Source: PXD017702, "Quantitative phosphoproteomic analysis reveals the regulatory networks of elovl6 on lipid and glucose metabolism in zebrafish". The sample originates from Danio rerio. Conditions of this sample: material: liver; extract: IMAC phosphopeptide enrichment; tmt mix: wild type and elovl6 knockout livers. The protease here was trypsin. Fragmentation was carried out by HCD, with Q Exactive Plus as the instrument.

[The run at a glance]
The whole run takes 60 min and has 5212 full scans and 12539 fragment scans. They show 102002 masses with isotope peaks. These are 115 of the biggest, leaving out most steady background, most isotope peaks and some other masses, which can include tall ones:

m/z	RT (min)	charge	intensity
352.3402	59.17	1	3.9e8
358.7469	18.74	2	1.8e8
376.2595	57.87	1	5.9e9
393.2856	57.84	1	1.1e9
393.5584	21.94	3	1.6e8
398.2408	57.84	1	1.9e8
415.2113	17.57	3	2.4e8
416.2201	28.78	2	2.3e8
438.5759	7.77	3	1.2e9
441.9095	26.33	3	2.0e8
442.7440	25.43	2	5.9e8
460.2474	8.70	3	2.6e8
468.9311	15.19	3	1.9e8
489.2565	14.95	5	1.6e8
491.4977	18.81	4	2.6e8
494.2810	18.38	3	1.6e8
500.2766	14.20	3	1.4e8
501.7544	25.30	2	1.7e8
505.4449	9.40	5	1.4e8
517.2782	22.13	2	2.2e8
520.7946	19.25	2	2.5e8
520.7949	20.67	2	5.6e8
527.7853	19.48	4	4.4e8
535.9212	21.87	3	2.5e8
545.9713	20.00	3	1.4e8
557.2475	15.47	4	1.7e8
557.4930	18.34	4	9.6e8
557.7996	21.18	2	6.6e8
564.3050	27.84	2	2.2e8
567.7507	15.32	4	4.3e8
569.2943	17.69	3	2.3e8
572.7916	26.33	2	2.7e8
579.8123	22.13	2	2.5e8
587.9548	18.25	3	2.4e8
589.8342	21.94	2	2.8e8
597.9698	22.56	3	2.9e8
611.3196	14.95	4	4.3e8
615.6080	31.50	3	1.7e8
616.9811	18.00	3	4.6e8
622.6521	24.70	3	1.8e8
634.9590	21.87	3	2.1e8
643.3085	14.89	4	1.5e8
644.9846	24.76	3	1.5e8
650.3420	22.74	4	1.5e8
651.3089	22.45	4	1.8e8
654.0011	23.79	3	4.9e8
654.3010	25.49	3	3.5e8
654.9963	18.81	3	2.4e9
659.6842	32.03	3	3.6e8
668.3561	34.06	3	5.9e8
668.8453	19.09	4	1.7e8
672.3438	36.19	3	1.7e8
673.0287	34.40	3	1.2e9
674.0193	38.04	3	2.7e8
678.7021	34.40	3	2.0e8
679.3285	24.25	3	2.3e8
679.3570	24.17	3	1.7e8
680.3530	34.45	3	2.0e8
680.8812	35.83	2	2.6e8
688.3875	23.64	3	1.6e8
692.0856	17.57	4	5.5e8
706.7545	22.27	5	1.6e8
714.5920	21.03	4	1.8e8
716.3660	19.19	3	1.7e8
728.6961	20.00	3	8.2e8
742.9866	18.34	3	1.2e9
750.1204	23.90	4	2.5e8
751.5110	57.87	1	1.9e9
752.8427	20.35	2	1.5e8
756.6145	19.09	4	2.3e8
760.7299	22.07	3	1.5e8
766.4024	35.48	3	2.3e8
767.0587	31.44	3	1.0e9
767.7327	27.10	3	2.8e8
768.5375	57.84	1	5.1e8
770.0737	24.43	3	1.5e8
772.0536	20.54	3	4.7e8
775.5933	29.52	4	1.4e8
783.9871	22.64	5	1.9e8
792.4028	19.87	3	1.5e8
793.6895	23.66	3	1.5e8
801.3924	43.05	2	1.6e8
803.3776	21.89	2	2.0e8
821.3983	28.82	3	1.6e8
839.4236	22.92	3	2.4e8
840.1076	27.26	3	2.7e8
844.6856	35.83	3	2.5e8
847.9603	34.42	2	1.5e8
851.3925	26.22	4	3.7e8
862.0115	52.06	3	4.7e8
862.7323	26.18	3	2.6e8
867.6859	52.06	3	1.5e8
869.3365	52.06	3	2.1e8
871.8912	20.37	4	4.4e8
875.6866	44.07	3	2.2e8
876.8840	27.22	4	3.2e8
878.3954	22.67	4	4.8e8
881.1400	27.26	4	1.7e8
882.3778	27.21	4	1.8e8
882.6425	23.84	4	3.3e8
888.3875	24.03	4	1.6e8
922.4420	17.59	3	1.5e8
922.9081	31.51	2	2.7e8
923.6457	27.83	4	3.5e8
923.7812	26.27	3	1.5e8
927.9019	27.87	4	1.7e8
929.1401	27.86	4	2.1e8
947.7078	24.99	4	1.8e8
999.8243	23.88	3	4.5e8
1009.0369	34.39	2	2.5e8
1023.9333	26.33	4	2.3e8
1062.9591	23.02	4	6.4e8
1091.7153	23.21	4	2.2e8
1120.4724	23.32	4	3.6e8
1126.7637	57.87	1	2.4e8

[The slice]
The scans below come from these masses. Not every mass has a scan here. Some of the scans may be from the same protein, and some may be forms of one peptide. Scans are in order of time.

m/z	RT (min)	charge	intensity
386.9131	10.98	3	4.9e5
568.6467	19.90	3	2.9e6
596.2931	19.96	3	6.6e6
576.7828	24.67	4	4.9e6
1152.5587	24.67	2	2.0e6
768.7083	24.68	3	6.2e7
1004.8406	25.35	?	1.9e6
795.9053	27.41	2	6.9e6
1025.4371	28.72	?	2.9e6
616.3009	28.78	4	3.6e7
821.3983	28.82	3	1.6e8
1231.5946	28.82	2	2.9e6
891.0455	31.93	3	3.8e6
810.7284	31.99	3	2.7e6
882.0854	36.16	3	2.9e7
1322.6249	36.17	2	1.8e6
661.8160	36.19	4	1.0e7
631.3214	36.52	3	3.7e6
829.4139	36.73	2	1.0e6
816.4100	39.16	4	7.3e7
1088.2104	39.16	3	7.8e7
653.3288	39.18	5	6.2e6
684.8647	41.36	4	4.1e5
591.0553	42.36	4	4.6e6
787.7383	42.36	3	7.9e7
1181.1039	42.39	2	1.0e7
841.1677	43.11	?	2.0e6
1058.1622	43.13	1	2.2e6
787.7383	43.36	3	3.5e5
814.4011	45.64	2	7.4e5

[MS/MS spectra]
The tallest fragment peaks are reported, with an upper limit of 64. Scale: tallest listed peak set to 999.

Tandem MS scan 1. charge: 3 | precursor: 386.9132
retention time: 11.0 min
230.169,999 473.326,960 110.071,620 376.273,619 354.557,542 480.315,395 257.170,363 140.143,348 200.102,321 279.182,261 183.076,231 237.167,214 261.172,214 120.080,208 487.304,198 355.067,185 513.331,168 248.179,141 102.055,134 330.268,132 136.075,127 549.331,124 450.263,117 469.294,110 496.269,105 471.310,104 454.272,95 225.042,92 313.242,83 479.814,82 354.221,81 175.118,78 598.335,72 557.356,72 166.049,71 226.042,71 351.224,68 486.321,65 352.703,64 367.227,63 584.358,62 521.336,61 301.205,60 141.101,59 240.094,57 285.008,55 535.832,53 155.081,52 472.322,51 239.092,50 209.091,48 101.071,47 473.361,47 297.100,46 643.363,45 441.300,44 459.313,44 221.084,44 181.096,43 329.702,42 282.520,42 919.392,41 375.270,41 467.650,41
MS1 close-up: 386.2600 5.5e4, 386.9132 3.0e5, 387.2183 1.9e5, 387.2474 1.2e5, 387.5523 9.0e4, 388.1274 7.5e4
Suggested sequence: unknown

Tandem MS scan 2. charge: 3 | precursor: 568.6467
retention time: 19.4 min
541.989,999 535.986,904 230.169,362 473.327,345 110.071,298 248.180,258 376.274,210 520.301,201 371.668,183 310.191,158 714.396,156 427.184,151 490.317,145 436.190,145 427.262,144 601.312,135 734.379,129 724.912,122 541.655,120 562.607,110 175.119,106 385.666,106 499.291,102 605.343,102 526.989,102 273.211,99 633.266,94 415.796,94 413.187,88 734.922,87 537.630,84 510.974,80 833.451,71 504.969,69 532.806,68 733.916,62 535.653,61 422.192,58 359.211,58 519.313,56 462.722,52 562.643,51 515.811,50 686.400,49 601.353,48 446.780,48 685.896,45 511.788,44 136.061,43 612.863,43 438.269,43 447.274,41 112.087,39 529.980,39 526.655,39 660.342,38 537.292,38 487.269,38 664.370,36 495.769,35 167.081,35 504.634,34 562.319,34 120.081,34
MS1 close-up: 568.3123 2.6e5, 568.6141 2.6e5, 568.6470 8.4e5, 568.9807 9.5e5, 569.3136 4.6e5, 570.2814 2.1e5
Suggested sequence: [TMT6plex]-EQNIPPRS[Phospho]PK[TMT6plex] (0.99)
Protein: La-related protein 4 isoform X1 (larp4ab, A0A8M9PRY7)
Peak assignments:
376.274 → y1
473.327 → y2
495.769 → y6++
359.211 → b1
487.269 → b2
601.312 → b3
714.396 → b4
532.806 → b7++
446.780 → y6-H3PO4++
686.400 → a4
535.986 → precursor-H3PO4+++
562.643 → precursor-H2O+++
112.087 → Imm-R-NH3
230.169 → cleaved tag

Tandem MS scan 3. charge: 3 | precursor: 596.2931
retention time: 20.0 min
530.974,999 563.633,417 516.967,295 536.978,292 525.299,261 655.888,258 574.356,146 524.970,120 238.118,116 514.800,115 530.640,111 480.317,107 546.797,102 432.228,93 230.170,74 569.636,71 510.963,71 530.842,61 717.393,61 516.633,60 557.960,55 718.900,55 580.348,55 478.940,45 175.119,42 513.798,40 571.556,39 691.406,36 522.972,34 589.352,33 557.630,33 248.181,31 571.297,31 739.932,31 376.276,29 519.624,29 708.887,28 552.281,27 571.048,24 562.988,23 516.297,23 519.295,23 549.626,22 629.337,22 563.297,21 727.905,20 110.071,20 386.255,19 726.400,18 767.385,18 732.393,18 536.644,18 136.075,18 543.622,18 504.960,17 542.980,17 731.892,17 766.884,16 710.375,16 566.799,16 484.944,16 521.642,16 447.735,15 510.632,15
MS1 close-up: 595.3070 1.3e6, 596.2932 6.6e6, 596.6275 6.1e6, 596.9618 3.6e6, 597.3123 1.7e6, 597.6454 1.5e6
Suggested sequence: [TMT6plex]-SDSRY[Phospho]GS[Phospho]LK[TMT6plex]R (0.40); alternatively [TMT6plex]-SDS[Phospho]RYGS[Phospho]LK[TMT6plex]R (0.35); alternatively [TMT6plex]-SDS[Phospho]RY[Phospho]GSLK[TMT6plex]R (0.10)
Too few site-determining ions to place the modification firmly.
Protein: Uncharacterized protein si:ch1073-456m8.1 (si:ch1073-456m8.1, A0A8M3AX92)
Peak assignments for the leading candidate:
175.119 → y1
432.228 → b2
386.255 → y5-H3PO4++
629.337 → y8-H3PO4++
563.633 → precursor-H3PO4+++
136.075 → Imm-Y
230.170 → cleaved tag

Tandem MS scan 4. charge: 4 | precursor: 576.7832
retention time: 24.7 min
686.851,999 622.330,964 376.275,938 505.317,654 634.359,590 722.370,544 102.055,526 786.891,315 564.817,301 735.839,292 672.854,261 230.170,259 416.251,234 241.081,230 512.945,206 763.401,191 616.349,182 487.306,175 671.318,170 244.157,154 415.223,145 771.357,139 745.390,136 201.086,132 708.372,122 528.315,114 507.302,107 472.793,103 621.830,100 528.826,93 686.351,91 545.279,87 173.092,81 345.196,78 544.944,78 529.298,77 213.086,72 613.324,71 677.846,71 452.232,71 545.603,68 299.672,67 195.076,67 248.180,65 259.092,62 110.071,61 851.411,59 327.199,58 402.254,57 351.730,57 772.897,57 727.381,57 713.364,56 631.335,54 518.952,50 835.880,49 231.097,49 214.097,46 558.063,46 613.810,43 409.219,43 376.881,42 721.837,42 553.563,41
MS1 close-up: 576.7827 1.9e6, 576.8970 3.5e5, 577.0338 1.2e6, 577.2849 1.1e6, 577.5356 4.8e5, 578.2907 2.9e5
Suggested sequence: [TMT6plex]-DK[TMT6plex]EIS[Phospho]DDEAEEEK[TMT6plex] (0.99)
Protein: Heat shock protein HSP 90-beta (hsp90ab1, O57521)
Peak assignments:
376.275 → y1
505.317 → y2
634.359 → y3
763.401 → y4
345.196 → b1
351.730 → b2++
416.251 → b3++
472.793 → b4++
613.810 → b6++
671.318 → b7++
735.839 → b8++
771.357 → b9++
835.880 → b10++
487.306 → y2-H2O
244.157 → y2-H2O++
616.349 → y3-H2O
745.390 → y4-H2O
507.302 → b5-H3PO4++
564.817 → b6-H3PO4++
622.330 → b7-H3PO4++
686.851 → b8-H3PO4++
722.370 → b9-H3PO4++
786.891 → b10-H3PO4++
851.411 → b11-H3PO4++
173.092 → internal EA-CO
201.086 → internal EA
231.097 → internal EE-CO
241.081 → internal EE-H2O
259.092 → internal EE
102.055 → Imm-E
230.170 → cleaved tag

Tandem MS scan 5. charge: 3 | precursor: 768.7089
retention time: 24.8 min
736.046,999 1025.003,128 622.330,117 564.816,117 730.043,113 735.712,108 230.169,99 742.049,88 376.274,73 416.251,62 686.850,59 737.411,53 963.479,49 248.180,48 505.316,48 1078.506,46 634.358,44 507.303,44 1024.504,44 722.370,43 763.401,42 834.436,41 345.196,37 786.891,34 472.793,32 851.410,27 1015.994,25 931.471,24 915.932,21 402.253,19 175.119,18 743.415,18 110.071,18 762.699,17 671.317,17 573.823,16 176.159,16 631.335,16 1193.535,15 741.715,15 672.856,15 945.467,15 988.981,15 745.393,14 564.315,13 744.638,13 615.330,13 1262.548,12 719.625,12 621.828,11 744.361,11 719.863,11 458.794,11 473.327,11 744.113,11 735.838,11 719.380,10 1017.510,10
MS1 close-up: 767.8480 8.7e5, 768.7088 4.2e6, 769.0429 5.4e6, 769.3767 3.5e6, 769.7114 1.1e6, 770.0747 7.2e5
Same neutral mass as scan 4, at another charge and at about the same time. Recurring here: that scan's b3++, b4++, b7++, b8++, y1, y2, y3 and y4.
Suggested sequence: [TMT6plex]-DK[TMT6plex]EIS[Phospho]DDEAEEEK[TMT6plex] (0.99)
Protein: Heat shock protein HSP 90-beta (hsp90ab1, O57521)
Peak assignments:
376.274 → y1
505.316 → y2
634.358 → y3
763.401 → y4
834.436 → y5
963.479 → y6
1078.506 → y7
1193.535 → y8
345.196 → b1
416.251 → b3++
472.793 → b4++
671.317 → b7++
735.838 → b8++
745.393 → y4-H2O
945.467 → y6-H2O
1262.548 → y9-H3PO4
931.471 → y12-H3PO4++
507.303 → b5-H3PO4++
564.816 → b6-H3PO4++
622.330 → b7-H3PO4++
686.850 → b8-H3PO4++
722.370 → b9-H3PO4++
786.891 → b10-H3PO4++
851.410 → b11-H3PO4++
915.932 → b12-H3PO4++
736.046 → precursor-H3PO4+++
762.699 → precursor-H2O+++
230.169 → cleaved tag

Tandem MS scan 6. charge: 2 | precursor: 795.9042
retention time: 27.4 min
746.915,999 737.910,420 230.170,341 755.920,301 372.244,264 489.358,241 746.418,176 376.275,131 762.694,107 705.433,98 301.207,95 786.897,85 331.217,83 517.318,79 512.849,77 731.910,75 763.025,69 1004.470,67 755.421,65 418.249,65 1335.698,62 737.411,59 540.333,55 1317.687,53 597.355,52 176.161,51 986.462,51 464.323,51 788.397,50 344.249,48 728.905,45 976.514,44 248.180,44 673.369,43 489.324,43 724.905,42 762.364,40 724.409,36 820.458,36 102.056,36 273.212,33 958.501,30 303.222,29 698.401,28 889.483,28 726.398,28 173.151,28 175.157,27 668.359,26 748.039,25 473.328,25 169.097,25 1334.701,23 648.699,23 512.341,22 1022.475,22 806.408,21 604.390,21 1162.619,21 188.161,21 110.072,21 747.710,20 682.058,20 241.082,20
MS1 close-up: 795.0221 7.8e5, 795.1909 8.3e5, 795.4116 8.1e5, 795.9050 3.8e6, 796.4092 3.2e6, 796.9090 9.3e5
Suggested sequence: [TMT6plex]-TSVSS[Phospho]DTDLK[TMT6plex] (0.75); alternatively [TMT6plex]-TSVS[Phospho]SDTDLK[TMT6plex] (0.20)
Too few site-determining ions to place the modification firmly.
Protein: Na(+)/H(+) exchange regulatory cofactor NHE-RF (nherf1b, A0A8M2BLP8)
Peak assignments for the leading candidate:
376.275 → y1
489.358 → y2
604.390 → y3
705.433 → y4
820.458 → y5
331.217 → b1
418.249 → b2
517.318 → b3
889.483 → y6-H3PO4
976.514 → y7-H3PO4
1162.619 → y9-H3PO4
673.369 → b5-H3PO4
788.397 → b6-H3PO4
1004.470 → b8-H3PO4
303.222 → a1
489.324 → a3
746.915 → precursor-H3PO4++
786.897 → precursor-H2O++
230.170 → cleaved tag

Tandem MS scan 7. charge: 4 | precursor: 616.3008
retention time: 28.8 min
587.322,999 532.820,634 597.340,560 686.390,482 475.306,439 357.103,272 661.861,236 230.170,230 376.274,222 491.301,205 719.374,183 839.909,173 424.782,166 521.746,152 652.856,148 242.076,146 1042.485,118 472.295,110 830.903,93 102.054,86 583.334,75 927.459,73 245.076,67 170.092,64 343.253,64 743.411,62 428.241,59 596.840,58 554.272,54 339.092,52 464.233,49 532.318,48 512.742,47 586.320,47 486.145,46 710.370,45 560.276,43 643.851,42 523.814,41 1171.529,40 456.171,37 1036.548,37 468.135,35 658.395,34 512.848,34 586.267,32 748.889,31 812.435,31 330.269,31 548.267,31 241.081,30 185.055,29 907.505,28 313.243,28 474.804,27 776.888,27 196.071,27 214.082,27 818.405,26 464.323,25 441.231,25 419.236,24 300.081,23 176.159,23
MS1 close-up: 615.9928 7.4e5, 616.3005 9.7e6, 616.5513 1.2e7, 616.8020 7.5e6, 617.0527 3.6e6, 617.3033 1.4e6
Suggested sequence: [TMT6plex]-IEDVGS[Phospho]DDEEDTK[TMT6plex]DK[TMT6plex] (0.99)
Protein: Heat shock protein HSP 90-beta (hsp90ab1, O57521)
Peak assignments:
376.274 → y1
491.301 → y2
424.782 → y3++
475.306 → y4++
532.820 → y5++
597.340 → y6++
661.861 → y7++
719.374 → y8++
776.888 → y9++
343.253 → b1
472.295 → b2
587.322 → b3
686.390 → b4
743.411 → b5
523.814 → y5-H2O++
652.856 → y7-H2O++
710.370 → y8-H2O++
839.909 → y11-H3PO4++
812.435 → b6-H3PO4
927.459 → b7-H3PO4
1042.485 → b8-H3PO4
1171.529 → b9-H3PO4
658.395 → a4
245.076 → internal ED
102.054 → Imm-E
230.170 → cleaved tag

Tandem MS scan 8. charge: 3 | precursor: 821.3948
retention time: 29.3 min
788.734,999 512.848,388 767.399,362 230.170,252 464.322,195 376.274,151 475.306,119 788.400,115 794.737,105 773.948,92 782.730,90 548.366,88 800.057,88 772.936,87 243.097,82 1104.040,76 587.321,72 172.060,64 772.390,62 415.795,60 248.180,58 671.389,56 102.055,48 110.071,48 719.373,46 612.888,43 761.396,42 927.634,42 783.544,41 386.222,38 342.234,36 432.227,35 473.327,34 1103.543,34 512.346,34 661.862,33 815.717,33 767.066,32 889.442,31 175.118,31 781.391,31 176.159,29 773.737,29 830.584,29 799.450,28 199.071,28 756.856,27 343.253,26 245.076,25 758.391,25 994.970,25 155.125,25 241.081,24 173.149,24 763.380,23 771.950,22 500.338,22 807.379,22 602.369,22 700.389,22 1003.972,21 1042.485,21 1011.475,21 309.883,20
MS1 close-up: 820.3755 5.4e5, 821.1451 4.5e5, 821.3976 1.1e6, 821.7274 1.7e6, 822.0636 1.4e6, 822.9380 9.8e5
The same neutral mass as scan 7, at another charge. Shared peaks include scan 7's b1, b3, y1, y4++, y7++ and y8++.
Suggested sequence: [TMT6plex]-IEDVGS[Phospho]DDEEDTK[TMT6plex]DK[TMT6plex] (0.90)
Protein: Heat shock protein HSP 90-beta (hsp90ab1, O57521)
Peak assignments:
376.274 → y1
475.306 → y4++
661.862 → y7++
719.373 → y8++
343.253 → b1
587.321 → b3
889.442 → y12-H3PO4++
1011.475 → y14-H3PO4++
1042.485 → b8-H3PO4
994.970 → b14-H3PO4++
788.734 → precursor-H3PO4+++
815.717 → precursor-NH3+++
102.055 → Imm-E
230.170 → cleaved tag

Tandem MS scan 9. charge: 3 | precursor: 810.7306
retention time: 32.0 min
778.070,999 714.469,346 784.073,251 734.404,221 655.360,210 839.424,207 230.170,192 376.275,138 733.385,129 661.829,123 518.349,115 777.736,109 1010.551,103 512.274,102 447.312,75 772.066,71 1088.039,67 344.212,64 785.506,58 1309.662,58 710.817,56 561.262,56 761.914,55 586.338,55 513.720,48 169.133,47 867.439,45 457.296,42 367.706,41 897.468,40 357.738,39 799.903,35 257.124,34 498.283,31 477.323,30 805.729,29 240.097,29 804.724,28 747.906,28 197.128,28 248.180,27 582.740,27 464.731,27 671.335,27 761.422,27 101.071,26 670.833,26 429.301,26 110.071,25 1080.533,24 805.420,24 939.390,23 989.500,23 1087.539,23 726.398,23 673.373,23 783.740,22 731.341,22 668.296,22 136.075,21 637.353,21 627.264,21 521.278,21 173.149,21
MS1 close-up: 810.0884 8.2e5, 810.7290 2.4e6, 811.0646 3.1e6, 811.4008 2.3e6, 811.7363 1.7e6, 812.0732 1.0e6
Suggested sequence: [TMT6plex]-NIES[Phospho]PDRPSDIYPC[Carbamidomethyl]TK[TMT6plex] (0.99)
Protein: Histone-lysine N-methyltransferase PRDM9 (prdm9, Q6P2A1)
Peak assignments:
376.275 → y1
477.323 → y2
637.353 → y3
734.404 → y4
367.706 → y4++
897.468 → y5
1010.551 → y6
1309.662 → y9
733.385 → y10++
839.424 → y12++
344.212 → b1
457.296 → b2
586.338 → b3
561.262 → b7++
710.817 → b10++
655.360 → b4-H3PO4
867.439 → b6-H3PO4
512.274 → b7-H3PO4++
661.829 → b10-H3PO4++
799.903 → b12-H3PO4++
429.301 → a2
778.070 → precursor-H3PO4+++
804.724 → precursor-H2O+++
668.296 → internal PDRPSD
136.075 → Imm-Y
230.170 → cleaved tag

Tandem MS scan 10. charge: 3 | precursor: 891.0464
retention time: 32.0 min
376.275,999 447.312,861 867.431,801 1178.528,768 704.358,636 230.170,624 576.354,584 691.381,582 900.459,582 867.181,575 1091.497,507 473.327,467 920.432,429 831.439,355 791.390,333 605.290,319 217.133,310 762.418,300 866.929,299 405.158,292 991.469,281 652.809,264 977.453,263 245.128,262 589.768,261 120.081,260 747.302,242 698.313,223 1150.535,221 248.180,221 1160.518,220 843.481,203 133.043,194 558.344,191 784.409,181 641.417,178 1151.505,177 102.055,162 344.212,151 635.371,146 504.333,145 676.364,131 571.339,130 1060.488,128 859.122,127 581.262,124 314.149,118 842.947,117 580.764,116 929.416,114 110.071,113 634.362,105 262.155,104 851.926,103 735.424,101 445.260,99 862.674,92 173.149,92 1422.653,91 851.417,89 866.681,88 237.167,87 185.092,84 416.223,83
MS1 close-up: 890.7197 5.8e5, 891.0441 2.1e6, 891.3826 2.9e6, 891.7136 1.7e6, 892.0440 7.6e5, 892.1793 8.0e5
Suggested sequence: [TMT6plex]-NTC[Carbamidomethyl]VSEGNSPFC[Carbamidomethyl]C[Carbamidomethyl]S[Phospho]ADEAK[TMT6plex] (0.99)
Protein: inorganic diphosphatase (ppa1b, Q568N9)
Peak assignments:
376.275 → y1
447.312 → y2
576.354 → y3
691.381 → y4
762.418 → y5
929.416 → y6
747.302 → y10++
344.212 → b1
445.260 → b2
605.290 → b3
704.358 → b4
791.390 → b5
920.432 → b6
977.453 → b7
1091.497 → b8
1178.528 → b9
1422.653 → b11
558.344 → y3-H2O
831.439 → y6-H3PO4
416.223 → y6-H3PO4++
991.469 → y7-H3PO4
1151.505 → y8-H3PO4
698.313 → y10-H3PO4++
1160.518 → b9-H2O
676.364 → a4
1150.535 → a9
185.092 → internal SP
217.133 → internal PF-CO
245.128 → internal PF
405.158 → internal PFC[Carbamidomethyl]
102.055 → Imm-E
120.081 → Imm-F
133.043 → Imm-C(cam)
230.170 → cleaved tag

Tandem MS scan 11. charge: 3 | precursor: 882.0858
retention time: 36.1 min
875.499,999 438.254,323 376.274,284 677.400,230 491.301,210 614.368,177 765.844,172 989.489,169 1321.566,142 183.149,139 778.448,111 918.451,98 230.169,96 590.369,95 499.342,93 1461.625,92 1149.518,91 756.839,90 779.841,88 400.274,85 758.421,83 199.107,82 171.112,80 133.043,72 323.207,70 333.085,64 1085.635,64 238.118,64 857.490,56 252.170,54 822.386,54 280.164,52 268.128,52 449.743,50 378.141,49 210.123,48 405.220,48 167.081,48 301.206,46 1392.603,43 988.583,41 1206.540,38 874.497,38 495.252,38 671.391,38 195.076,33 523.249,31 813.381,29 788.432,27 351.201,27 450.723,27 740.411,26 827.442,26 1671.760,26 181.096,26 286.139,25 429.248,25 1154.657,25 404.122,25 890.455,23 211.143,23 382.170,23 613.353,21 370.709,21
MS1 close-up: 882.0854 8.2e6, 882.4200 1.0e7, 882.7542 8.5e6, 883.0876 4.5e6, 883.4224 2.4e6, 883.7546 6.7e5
Suggested sequence: [TMT6plex]-AVVDGSC[Carbamidomethyl]AC[Carbamidomethyl]GDAS[Phospho]PIPTSVDK[TMT6plex] (0.99)
Protein: inorganic diphosphatase (ppa1b, Q568N9)
Peak assignments:
376.274 → y1
491.301 → y2
590.369 → y3
677.400 → y4
778.448 → y5
875.499 → y6
438.254 → y6++
988.583 → y7
1085.635 → y8
301.206 → b1
400.274 → b2
499.342 → b3
614.368 → b4
671.391 → b5
758.421 → b6
918.451 → b7
989.489 → b8
1149.518 → b9
1206.540 → b10
1321.566 → b11
1392.603 → b12
857.490 → y6-H2O
429.248 → y6-H2O++
1154.657 → y9-H3PO4
613.353 → y10-H3PO4++
740.411 → b6-H2O
1461.625 → b13-H3PO4
1671.760 → b15-H3PO4
890.455 → a7
171.112 → internal PT-CO
181.096 → internal PT-H2O
183.149 → internal PI-CO
199.107 → internal PT
211.143 → internal PI
268.128 → internal PTS-H2O
286.139 → internal PTS
333.085 → internal C[Carbamidomethyl]GD
378.141 → internal S[Phospho]PI
404.122 → internal AC[Carbamidomethyl]GD
133.043 → Imm-C(cam)
230.169 → cleaved tag

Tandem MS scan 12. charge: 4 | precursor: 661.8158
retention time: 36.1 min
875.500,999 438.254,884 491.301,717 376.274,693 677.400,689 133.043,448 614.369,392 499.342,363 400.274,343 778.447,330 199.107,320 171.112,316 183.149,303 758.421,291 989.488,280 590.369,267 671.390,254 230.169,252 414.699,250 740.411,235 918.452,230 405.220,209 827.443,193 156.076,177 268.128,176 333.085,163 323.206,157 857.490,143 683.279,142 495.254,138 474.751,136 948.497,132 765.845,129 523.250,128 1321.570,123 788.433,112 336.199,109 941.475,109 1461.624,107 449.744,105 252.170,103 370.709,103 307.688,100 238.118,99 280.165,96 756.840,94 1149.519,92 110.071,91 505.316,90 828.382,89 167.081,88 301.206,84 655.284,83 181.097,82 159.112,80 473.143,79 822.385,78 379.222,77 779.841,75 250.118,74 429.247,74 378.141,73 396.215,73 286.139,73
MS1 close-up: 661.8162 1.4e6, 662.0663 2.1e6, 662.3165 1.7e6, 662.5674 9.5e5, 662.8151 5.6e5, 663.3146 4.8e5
Same neutral mass as scan 11, at another charge and at about the same time. Recurring here: that scan's b11, y1, y2, y3, y4, y5, y6 and y6++.
Suggested sequence: [TMT6plex]-AVVDGSC[Carbamidomethyl]AC[Carbamidomethyl]GDAS[Phospho]PIPTSVDK[TMT6plex] (0.99)
Protein: inorganic diphosphatase (ppa1b, Q568N9)
Peak assignments:
376.274 → y1
491.301 → y2
590.369 → y3
677.400 → y4
778.447 → y5
875.500 → y6
438.254 → y6++
828.382 → y13++
301.206 → b1
400.274 → b2
499.342 → b3
614.369 → b4
671.390 → b5
758.421 → b6
918.452 → b7
989.488 → b8
1149.519 → b9
1321.570 → b11
857.490 → y6-H2O
429.247 → y6-H2O++
740.411 → b6-H2O
1461.624 → b13-H3PO4
171.112 → internal PT-CO
181.097 → internal PT-H2O
199.107 → internal PT
268.128 → internal PTS-H2O
286.139 → internal PTS
333.085 → internal C[Carbamidomethyl]GD
378.141 → internal S[Phospho]PI
133.043 → Imm-C(cam)
230.169 → cleaved tag

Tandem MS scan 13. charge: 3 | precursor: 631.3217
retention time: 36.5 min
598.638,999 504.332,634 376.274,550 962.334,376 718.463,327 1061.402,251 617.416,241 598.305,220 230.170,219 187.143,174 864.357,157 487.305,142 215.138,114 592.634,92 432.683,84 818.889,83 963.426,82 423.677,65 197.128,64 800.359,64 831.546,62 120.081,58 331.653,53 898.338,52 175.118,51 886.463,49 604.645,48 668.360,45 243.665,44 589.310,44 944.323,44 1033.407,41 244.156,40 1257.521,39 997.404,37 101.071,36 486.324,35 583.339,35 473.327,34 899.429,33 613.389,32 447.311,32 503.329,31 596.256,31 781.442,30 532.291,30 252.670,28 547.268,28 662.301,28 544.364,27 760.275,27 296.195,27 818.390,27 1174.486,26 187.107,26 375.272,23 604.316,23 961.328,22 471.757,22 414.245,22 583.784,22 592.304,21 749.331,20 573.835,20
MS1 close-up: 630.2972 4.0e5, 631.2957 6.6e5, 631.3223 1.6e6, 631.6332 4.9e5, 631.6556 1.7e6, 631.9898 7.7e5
Suggested sequence: [TMT6plex]-TM[Oxidation]S[Phospho]DSDVITLQK[TMT6plex] (0.70); alternatively [TMT6plex]-T[Phospho]M[Oxidation]SDSDVITLQK[TMT6plex] (0.25)
Too few site-determining ions to place the modification firmly.
Protein: Exocyst complex component 3-like protein 4 isoform X1 (exoc3l4, A0AC58H1A7)
Peak assignments for the leading candidate:
376.274 → y1
504.332 → y2
252.670 → y2++
617.416 → y3
718.463 → y4
831.546 → y5
760.275 → b4
962.334 → b6
1061.402 → b7
1174.486 → b8
486.324 → y2-H2O
487.305 → y2-NH3
244.156 → y2-NH3++
547.268 → b3-H3PO4
662.301 → b4-H3PO4
749.331 → b5-H3PO4
864.357 → b6-H3PO4
898.338 → b6-CH4SO
944.323 → b6-H2O
963.426 → b7-H3PO4
997.404 → b7-CH4SO
1257.521 → b9-H2O
1033.407 → a7
187.143 → internal IT-CO
197.128 → internal IT-H2O
215.138 → internal IT
101.071 → Imm-Q
230.170 → cleaved tag

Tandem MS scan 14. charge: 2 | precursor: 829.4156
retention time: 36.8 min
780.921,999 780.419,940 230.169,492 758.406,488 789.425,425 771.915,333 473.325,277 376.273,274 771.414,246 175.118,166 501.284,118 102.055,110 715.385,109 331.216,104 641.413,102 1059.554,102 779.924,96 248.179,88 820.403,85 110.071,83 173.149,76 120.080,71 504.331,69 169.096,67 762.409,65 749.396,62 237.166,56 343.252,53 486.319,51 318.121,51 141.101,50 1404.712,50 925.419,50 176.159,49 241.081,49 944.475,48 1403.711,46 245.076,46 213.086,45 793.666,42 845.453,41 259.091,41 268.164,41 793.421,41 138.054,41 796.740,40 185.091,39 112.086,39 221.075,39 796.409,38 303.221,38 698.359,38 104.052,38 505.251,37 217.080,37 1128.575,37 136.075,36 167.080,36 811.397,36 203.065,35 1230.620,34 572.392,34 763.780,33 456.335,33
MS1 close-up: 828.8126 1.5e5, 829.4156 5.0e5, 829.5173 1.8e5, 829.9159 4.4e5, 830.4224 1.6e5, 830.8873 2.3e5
Suggested sequence: [TMT6plex]-TTS[Phospho]GSSLPIGIC[Carbamidomethyl]R (0.65); alternatively [TMT6plex]-TT[Phospho]SGSSLPIGIC[Carbamidomethyl]R (0.15)
Too few site-determining ions to place the modification firmly.
Protein: CRK SH3-binding GNRP (rapgef1a, A0A8M2BED2)
Peak assignments for the leading candidate:
175.118 → y1
505.251 → y4
715.385 → y6
1059.554 → y10
331.216 → b1
318.121 → y2-NH3
698.359 → y6-NH3
1128.575 → y11-H3PO4
501.284 → b3-H3PO4
845.453 → b7-H3PO4
925.419 → b7-H2O
303.221 → a1
780.419 → precursor-H3PO4++
820.403 → precursor-H2O++
268.164 → internal PIG
112.086 → Imm-R-NH3
230.169 → cleaved tag
780.921 → precursor-H3PO4++ iso1

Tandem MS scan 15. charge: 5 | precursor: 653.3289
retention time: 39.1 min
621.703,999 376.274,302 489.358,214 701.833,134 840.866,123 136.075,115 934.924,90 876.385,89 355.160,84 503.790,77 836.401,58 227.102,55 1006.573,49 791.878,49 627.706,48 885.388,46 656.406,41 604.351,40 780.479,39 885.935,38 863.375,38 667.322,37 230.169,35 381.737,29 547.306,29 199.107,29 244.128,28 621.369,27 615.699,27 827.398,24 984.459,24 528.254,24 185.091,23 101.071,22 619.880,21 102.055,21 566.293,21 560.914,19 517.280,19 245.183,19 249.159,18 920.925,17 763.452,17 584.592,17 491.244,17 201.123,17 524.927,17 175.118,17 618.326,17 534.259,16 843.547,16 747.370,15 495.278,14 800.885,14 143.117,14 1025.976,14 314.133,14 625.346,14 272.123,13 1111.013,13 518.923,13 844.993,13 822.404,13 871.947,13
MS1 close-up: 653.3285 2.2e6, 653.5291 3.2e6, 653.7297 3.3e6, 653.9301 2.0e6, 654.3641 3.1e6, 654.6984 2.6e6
Suggested sequence: [TMT6plex]-GTETEEVRSDS[Phospho]PTAVVTTSPEQYIK[TMT6plex] (0.95)
Protein: Eukaryotic translation initiation factor 4E family member 1c (eif4e1c, B8A6A1)
Peak assignments:
376.274 → y1
489.358 → y2
245.183 → y2++
780.479 → y4
1006.573 → y6
503.790 → y6++
547.306 → y7++
517.280 → b3
618.326 → b4
747.370 → b5
566.293 → b8++
667.322 → b10++
885.388 → b14++
934.924 → b15++
984.459 → b16++
763.452 → y4-NH3
495.278 → y6-NH3++
701.833 → b11-H3PO4++
800.885 → b13-H3PO4++
840.866 → b13-H2O++
836.401 → b14-H3PO4++
876.385 → b14-H2O++
885.935 → b15-H3PO4++
1025.976 → b17-H2O++
185.091 → internal SP
199.107 → internal PT
201.123 → internal VT
227.102 → internal PE
314.133 → internal SPE
355.160 → internal PEQ
101.071 → Imm-Q
102.055 → Imm-E
136.075 → Imm-Y
230.169 → cleaved tag

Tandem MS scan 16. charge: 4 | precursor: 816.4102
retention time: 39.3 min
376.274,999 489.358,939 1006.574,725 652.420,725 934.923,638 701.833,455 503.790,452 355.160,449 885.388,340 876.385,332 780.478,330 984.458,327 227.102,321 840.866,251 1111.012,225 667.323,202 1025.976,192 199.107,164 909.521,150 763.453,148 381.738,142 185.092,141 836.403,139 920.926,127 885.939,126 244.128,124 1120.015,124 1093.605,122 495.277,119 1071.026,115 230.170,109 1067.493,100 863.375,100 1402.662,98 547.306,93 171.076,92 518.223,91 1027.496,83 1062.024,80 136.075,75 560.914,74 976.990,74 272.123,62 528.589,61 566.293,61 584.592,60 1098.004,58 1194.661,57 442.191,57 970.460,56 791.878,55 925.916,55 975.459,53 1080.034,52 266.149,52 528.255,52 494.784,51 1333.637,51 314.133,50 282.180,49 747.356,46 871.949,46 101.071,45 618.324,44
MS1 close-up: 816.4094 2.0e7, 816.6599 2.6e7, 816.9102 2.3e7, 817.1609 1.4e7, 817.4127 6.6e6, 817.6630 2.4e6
The same neutral mass as scan 15, at another charge and at about the same time. The peaks in common include scan 15's b15++, b16++, y1, y2, y4, y6, y6++ and y7++.
Suggested sequence: [TMT6plex]-GTETEEVRSDS[Phospho]PTAVVTTSPEQYIK[TMT6plex] (0.99)
Protein: Eukaryotic translation initiation factor 4E family member 1c (eif4e1c, B8A6A1)
Peak assignments:
376.274 → y1
489.358 → y2
652.420 → y3
780.478 → y4
909.521 → y5
1006.574 → y6
503.790 → y6++
1093.605 → y7
547.306 → y7++
1194.661 → y8
618.324 → b4
566.293 → b8++
1333.637 → b10
667.323 → b10++
885.388 → b14++
934.923 → b15++
984.458 → b16++
763.453 → y4-NH3
494.784 → y6-H2O++
495.277 → y6-NH3++
1402.662 → b11-H3PO4
701.833 → b11-H3PO4++
840.866 → b13-H2O++
836.403 → b14-H3PO4++
876.385 → b14-H2O++
885.939 → b15-H3PO4++
925.916 → b15-H2O++
975.459 → b16-H2O++
1025.976 → b17-H2O++
1080.034 → b19-H3PO4++
1120.015 → b19-H2O++
185.092 → internal SP
199.107 → internal PT
227.102 → internal PE
314.133 → internal SPE
355.160 → internal PEQ
442.191 → internal SPEQ
518.223 → internal PEQY
101.071 → Imm-Q
136.075 → Imm-Y
230.170 → cleaved tag

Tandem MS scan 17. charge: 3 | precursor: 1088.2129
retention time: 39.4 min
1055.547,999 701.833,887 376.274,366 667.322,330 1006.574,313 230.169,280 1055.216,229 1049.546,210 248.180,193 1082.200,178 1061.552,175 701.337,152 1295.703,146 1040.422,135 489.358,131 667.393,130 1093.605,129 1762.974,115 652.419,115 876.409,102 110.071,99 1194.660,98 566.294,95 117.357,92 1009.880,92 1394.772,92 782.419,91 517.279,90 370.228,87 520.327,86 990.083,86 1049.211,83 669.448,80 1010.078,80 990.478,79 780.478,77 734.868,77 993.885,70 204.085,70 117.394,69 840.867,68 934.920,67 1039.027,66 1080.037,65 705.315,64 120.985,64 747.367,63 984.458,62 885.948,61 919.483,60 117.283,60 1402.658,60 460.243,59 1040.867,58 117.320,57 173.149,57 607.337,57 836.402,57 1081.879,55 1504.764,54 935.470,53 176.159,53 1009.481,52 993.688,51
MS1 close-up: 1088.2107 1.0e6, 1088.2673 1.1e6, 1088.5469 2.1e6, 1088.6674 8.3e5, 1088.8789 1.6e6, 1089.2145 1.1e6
Same neutral mass as scan 16, in a different charge state and at about the same time. Recurring here: that scan's b16++, y1, y2, y3, y4, y6, y7 and y8.
Suggested sequence: [TMT6plex]-GTETEEVRSDS[Phospho]PTAVVTTSPEQYIK[TMT6plex] (0.99)
Protein: Eukaryotic translation initiation factor 4E family member 1c (eif4e1c, B8A6A1)
Peak assignments:
376.274 → y1
489.358 → y2
652.419 → y3
780.478 → y4
1006.574 → y6
1093.605 → y7
1194.660 → y8
1295.703 → y9
1394.772 → y10
1762.974 → y14
517.279 → b3
747.367 → b5
876.409 → b6
566.294 → b8++
667.322 → b10++
934.920 → b15++
984.458 → b16++
370.228 → b2-H2O
1402.658 → b11-H3PO4
701.833 → b11-H3PO4++
840.867 → b13-H2O++
836.402 → b14-H3PO4++
935.470 → b16-H3PO4++
1080.037 → b19-H3PO4++
1055.547 → precursor-H3PO4+++
1082.200 → precursor-H2O+++
230.169 → cleaved tag

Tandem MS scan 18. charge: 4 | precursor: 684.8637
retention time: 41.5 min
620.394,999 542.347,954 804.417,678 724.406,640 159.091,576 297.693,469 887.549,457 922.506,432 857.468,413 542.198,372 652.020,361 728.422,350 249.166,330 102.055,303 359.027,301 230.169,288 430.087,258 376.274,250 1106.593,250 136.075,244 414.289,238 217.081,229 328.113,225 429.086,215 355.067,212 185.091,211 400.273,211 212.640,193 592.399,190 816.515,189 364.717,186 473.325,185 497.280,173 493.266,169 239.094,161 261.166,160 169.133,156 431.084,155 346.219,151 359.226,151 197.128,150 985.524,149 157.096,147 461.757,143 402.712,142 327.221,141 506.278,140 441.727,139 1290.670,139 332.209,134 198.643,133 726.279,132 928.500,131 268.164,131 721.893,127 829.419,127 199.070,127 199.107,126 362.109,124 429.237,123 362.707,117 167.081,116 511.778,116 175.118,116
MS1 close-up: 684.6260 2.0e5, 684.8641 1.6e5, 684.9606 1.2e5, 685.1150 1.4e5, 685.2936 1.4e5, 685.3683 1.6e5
Suggested sequence: [TMT6plex]-PPPVPVAPPS[Phospho]PTPSPSPTPNQPLR (0.55); alternatively [TMT6plex]-PPPVPVAPPSPT[Phospho]PSPSPTPNQPLR (0.25); alternatively [TMT6plex]-PPPVPVAPPSPTPS[Phospho]PSPTPNQPLR (0.05)
Too few site-determining ions to place the modification firmly.
Protein: La-related protein 4 isoform X1 (larp4ab, A0A8M9PRY7)
Peak assignments for the leading candidate:
175.118 → y1
724.406 → y6
362.707 → y6++
922.506 → y8
461.757 → y8++
1106.593 → y10
1290.670 → y12
327.221 → b1
620.394 → b4
816.515 → b6
887.549 → b7
592.399 → a4
268.164 → internal PVA
362.109 → internal PPS[Phospho]
230.169 → cleaved tag

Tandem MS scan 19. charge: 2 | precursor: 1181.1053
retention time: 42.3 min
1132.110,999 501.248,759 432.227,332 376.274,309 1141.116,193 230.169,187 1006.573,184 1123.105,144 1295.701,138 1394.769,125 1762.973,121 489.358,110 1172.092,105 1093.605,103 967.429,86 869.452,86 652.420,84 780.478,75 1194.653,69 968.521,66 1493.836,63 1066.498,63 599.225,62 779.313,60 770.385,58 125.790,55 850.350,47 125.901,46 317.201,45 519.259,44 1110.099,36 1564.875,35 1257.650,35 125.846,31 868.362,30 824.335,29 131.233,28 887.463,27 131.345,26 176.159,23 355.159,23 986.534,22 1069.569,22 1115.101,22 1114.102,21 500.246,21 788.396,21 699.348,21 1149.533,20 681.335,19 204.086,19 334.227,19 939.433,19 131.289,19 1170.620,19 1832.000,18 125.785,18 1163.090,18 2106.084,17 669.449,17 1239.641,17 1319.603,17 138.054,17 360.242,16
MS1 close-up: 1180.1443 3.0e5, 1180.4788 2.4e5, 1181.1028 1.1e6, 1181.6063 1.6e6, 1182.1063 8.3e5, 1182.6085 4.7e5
Against scan 15, this peptide measures about 901.41 Da lighter. The peaks in common include scan 15's y1, y2, y4 and y6.
Suggested sequence: [TMT6plex]-SDS[Phospho]PTAVVTTSPEQYIK[TMT6plex] (0.99)
Protein: Eukaryotic translation initiation factor 4E family member 1c (eif4e1c, B8A6A1)
Peak assignments:
376.274 → y1
489.358 → y2
652.420 → y3
780.478 → y4
1006.573 → y6
1093.605 → y7
1194.653 → y8
1295.701 → y9
1394.769 → y10
1493.836 → y11
1564.875 → y12
1762.973 → y14
317.201 → b1
432.227 → b2
599.225 → b3
868.362 → b6
967.429 → b7
1066.498 → b8
1832.000 → y15-H3PO4
501.248 → b3-H3PO4
699.348 → b5-H3PO4
779.313 → b5-H2O
770.385 → b6-H3PO4
850.350 → b6-H2O
869.452 → b7-H3PO4
968.521 → b8-H3PO4
1069.569 → b9-H3PO4
1149.533 → b9-H2O
1170.620 → b10-H3PO4
1257.650 → b11-H3PO4
939.433 → a7
1132.110 → precursor-H3PO4++
1172.092 → precursor-H2O++
355.159 → internal PEQ
230.169 → cleaved tag

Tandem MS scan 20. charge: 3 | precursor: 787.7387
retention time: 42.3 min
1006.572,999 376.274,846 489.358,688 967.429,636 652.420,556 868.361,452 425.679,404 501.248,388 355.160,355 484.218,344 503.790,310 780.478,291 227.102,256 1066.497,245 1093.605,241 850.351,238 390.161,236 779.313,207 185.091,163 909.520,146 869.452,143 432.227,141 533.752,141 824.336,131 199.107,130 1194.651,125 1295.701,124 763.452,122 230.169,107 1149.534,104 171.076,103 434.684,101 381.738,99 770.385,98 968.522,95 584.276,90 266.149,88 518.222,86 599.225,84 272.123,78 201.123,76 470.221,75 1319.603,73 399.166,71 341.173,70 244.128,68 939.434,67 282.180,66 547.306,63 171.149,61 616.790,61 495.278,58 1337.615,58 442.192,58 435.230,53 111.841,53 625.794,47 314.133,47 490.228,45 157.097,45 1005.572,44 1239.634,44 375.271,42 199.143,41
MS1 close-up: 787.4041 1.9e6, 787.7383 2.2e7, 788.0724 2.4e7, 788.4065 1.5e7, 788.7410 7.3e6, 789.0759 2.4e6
The same neutral mass as scan 19, in a different charge state and at about the same time. Shared peaks include that scan's y1, y2, y3, y4, y6, y7, y8 and y9.
Suggested sequence: [TMT6plex]-SDS[Phospho]PTAVVTTSPEQYIK[TMT6plex] (0.98)
Protein: Eukaryotic translation initiation factor 4E family member 1c (eif4e1c, B8A6A1)
Peak assignments:
376.274 → y1
489.358 → y2
652.420 → y3
780.478 → y4
909.520 → y5
1006.572 → y6
503.790 → y6++
1093.605 → y7
547.306 → y7++
1194.651 → y8
1295.701 → y9
432.227 → b2
599.225 → b3
868.361 → b6
967.429 → b7
1066.497 → b8
763.452 → y4-NH3
495.278 → y6-NH3++
501.248 → b3-H3PO4
779.313 → b5-H2O
770.385 → b6-H3PO4
850.351 → b6-H2O
869.452 → b7-H3PO4
968.522 → b8-H3PO4
1149.534 → b9-H2O
1337.615 → b11-H2O
939.434 → a7
157.097 → internal SP-CO
171.149 → internal VV-CO
185.091 → internal SP
199.107 → internal PT
199.143 → internal VV
201.123 → internal VT
227.102 → internal PE
314.133 → internal SPE
355.160 → internal PEQ
442.192 → internal SPEQ
518.222 → internal PEQY
230.169 → cleaved tag

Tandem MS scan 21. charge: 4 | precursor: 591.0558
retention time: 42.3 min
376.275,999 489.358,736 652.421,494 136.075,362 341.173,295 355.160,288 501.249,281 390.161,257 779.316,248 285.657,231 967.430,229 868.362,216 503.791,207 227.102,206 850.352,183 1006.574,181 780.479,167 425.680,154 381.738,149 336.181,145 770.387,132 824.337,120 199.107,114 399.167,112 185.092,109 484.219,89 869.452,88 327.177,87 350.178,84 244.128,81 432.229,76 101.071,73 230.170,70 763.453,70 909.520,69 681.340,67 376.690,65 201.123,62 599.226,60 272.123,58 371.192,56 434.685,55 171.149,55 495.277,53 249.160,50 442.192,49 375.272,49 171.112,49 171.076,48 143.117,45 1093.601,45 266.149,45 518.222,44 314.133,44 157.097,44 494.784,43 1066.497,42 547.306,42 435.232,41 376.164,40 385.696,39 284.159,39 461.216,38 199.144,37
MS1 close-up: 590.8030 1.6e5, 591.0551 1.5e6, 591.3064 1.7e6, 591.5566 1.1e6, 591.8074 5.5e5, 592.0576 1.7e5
The same neutral mass as scan 20, at another charge and at about the same time. The peaks in common include scan 20's y2, y3, y4, y5, y6, y6++, y7 and y7++.
Suggested sequence: [TMT6plex]-SDS[Phospho]PTAVVTTSPEQYIK[TMT6plex] (0.98)
Protein: Eukaryotic translation initiation factor 4E family member 1c (eif4e1c, B8A6A1)
Peak assignments:
376.275 → y1
489.358 → y2
652.421 → y3
780.479 → y4
909.520 → y5
1006.574 → y6
503.791 → y6++
1093.601 → y7
547.306 → y7++
432.229 → b2
599.226 → b3
868.362 → b6
967.430 → b7
1066.497 → b8
763.453 → y4-NH3
494.784 → y6-H2O++
495.277 → y6-NH3++
501.249 → b3-H3PO4
779.316 → b5-H2O
770.387 → b6-H3PO4
850.352 → b6-H2O
869.452 → b7-H3PO4
143.117 → internal AV-CO
157.097 → internal SP-CO
171.112 → internal AV
171.149 → internal VV-CO
185.092 → internal SP
199.107 → internal PT
199.144 → internal VV
201.123 → internal VT
227.102 → internal PE
314.133 → internal SPE
355.160 → internal PEQ
442.192 → internal SPEQ
518.222 → internal PEQY
101.071 → Imm-Q
136.075 → Imm-Y
230.170 → cleaved tag

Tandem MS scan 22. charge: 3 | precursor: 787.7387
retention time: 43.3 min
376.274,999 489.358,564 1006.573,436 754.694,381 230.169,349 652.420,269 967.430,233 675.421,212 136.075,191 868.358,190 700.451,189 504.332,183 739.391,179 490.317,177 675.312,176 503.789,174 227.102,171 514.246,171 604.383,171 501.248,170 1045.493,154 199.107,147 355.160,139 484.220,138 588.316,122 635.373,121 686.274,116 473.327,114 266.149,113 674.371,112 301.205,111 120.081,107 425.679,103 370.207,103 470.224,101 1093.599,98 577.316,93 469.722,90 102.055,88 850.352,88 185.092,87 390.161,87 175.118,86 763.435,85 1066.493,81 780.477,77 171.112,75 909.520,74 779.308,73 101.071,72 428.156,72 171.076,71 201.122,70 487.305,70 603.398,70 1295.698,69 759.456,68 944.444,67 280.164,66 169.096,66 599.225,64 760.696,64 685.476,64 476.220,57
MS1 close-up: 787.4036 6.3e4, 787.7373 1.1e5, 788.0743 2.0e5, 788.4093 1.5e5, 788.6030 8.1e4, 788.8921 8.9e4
Same precursor as scan 20. The peaks in common include scan 20's y2, y3, y4, y5, y6, y6++, y7 and y9.
Suggested sequence: [TMT6plex]-SDS[Phospho]PTAVVTTSPEQYIK[TMT6plex] (0.90); alternatively [TMT6plex]-S[Phospho]DSPTAVVTTSPEQYIK[TMT6plex] (0.05)
Too few site-determining ions to place the modification firmly.
Protein: Eukaryotic translation initiation factor 4E family member 1c (eif4e1c, B8A6A1)
Peak assignments for the leading candidate:
376.274 → y1
489.358 → y2
652.420 → y3
780.477 → y4
909.520 → y5
1006.573 → y6
503.789 → y6++
1093.599 → y7
1295.698 → y9
599.225 → b3
868.358 → b6
967.430 → b7
1066.493 → b8
501.248 → b3-H3PO4
779.308 → b5-H2O
850.352 → b6-H2O
171.112 → internal AV
185.092 → internal SP
199.107 → internal PT
201.122 → internal VT
227.102 → internal PE
355.160 → internal PEQ
101.071 → Imm-Q
102.055 → Imm-E
136.075 → Imm-Y
230.169 → cleaved tag

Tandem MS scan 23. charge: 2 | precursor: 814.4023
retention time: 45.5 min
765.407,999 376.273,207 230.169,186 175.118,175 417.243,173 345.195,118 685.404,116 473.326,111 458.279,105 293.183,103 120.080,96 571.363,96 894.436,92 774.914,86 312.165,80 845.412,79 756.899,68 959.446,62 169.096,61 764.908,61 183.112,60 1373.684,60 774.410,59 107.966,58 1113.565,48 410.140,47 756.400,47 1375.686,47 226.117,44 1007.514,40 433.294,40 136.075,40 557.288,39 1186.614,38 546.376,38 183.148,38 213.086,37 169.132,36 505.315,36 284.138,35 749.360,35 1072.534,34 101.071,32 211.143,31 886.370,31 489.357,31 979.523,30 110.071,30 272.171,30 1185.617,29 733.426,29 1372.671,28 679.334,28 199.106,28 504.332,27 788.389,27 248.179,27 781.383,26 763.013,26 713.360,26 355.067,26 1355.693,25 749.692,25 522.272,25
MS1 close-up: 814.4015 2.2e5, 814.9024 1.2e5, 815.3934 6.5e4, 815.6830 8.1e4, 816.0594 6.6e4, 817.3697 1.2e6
Suggested sequence: [TMT6plex]-DLINPS[Phospho]FDLER (0.99)
Protein: 40S ribosomal protein S27 (rps27l, Q24JV7)
Peak assignments:
175.118 → y1
417.243 → y3
679.334 → y5
345.195 → b1
458.279 → b2
571.363 → b3
685.404 → b4
845.412 → y7-H3PO4
959.446 → y8-H3PO4
1072.534 → y9-H3PO4
1185.617 → y10-H3PO4
1113.565 → b8-H3PO4
1355.693 → b10-H3PO4
765.407 → precursor-H3PO4++
120.080 → Imm-F
230.169 → cleaved tag
1186.614 → y10-H3PO4 iso1

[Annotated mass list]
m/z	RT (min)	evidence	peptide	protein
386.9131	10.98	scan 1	unknown	-
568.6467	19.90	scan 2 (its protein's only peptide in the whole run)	[TMT6plex]-EQNIPPRS[Phospho]PK[TMT6plex]	larp4ab (rests on one peptide)
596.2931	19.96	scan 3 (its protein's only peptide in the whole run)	[TMT6plex]-SDSRY[Phospho]GS[Phospho]LK[TMT6plex]R (site uncertain)	Uncharacterized protein si:ch1073-456m8.1 (A0A8M3AX92) (rests on one peptide)
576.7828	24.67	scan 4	[TMT6plex]-DK[TMT6plex]EIS[Phospho]DDEAEEEK[TMT6plex]	hsp90ab1
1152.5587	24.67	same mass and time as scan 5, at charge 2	[TMT6plex]-DK[TMT6plex]EIS[Phospho]DDEAEEEK[TMT6plex]	hsp90ab1
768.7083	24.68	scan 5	[TMT6plex]-DK[TMT6plex]EIS[Phospho]DDEAEEEK[TMT6plex]	hsp90ab1
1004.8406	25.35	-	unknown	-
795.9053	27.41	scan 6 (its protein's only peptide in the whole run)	[TMT6plex]-TSVSS[Phospho]DTDLK[TMT6plex] (site uncertain)	nherf1b (rests on one peptide)
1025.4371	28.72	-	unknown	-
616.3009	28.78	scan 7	[TMT6plex]-IEDVGS[Phospho]DDEEDTK[TMT6plex]DK[TMT6plex]	hsp90ab1
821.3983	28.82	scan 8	[TMT6plex]-IEDVGS[Phospho]DDEEDTK[TMT6plex]DK[TMT6plex]	hsp90ab1
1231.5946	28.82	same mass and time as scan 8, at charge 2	[TMT6plex]-IEDVGS[Phospho]DDEEDTK[TMT6plex]DK[TMT6plex]	hsp90ab1
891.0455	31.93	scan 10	[TMT6plex]-NTC[Carbamidomethyl]VSEGNSPFC[Carbamidomethyl]C[Carbamidomethyl]S[Phospho]ADEAK[TMT6plex]	ppa1b
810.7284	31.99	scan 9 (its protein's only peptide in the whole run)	[TMT6plex]-NIES[Phospho]PDRPSDIYPC[Carbamidomethyl]TK[TMT6plex]	prdm9 (rests on one peptide)
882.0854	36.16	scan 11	[TMT6plex]-AVVDGSC[Carbamidomethyl]AC[Carbamidomethyl]GDAS[Phospho]PIPTSVDK[TMT6plex]	ppa1b
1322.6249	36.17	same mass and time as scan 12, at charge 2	[TMT6plex]-AVVDGSC[Carbamidomethyl]AC[Carbamidomethyl]GDAS[Phospho]PIPTSVDK[TMT6plex]	ppa1b
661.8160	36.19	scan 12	[TMT6plex]-AVVDGSC[Carbamidomethyl]AC[Carbamidomethyl]GDAS[Phospho]PIPTSVDK[TMT6plex]	ppa1b
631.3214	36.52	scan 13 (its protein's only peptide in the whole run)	[TMT6plex]-TM[Oxidation]S[Phospho]DSDVITLQK[TMT6plex] (site uncertain)	exoc3l4 (rests on one peptide)
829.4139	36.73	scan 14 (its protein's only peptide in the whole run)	[TMT6plex]-TTS[Phospho]GSSLPIGIC[Carbamidomethyl]R (site uncertain)	rapgef1a (rests on one peptide)
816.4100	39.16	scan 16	[TMT6plex]-GTETEEVRSDS[Phospho]PTAVVTTSPEQYIK[TMT6plex]	eif4e1c
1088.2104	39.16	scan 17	[TMT6plex]-GTETEEVRSDS[Phospho]PTAVVTTSPEQYIK[TMT6plex]	eif4e1c
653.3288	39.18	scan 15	[TMT6plex]-GTETEEVRSDS[Phospho]PTAVVTTSPEQYIK[TMT6plex]	eif4e1c
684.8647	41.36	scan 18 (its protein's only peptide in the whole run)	[TMT6plex]-PPPVPVAPPS[Phospho]PTPSPSPTPNQPLR (site uncertain)	larp4ab (rests on one peptide)
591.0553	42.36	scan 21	[TMT6plex]-SDS[Phospho]PTAVVTTSPEQYIK[TMT6plex]	eif4e1c
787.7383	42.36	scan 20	[TMT6plex]-SDS[Phospho]PTAVVTTSPEQYIK[TMT6plex]	eif4e1c
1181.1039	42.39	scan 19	[TMT6plex]-SDS[Phospho]PTAVVTTSPEQYIK[TMT6plex]	eif4e1c
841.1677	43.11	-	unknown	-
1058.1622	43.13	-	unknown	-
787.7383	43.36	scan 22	[TMT6plex]-SDS[Phospho]PTAVVTTSPEQYIK[TMT6plex] (site uncertain)	eif4e1c
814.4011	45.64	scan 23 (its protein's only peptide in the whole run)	[TMT6plex]-DLINPS[Phospho]FDLER	rps27l (rests on one peptide)

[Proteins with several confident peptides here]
- Scans 2 and 18: 2 peptides of La-related protein 4 isoform X1 (larp4ab, A0A8M9PRY7). These scans cover residues 658-681 and 755-764 of its 764 residues.
- Scans 4, 5, 7 and 8: 2 peptides of Heat shock protein HSP 90-beta (hsp90ab1, O57521). These scans cover residues 221-233 and 249-263 of its 725 residues.
- Scans 10, 11 and 12: 2 peptides of inorganic diphosphatase (ppa1b, Q568N9). These scans cover residues 245-284 of its 291 residues.
- Scans 15, 16, 17, 19, 20, 21 and 22: 2 peptides of Eukaryotic translation initiation factor 4E family member 1c (eif4e1c, B8A6A1). These scans cover residues 25-49 of its 230 residues.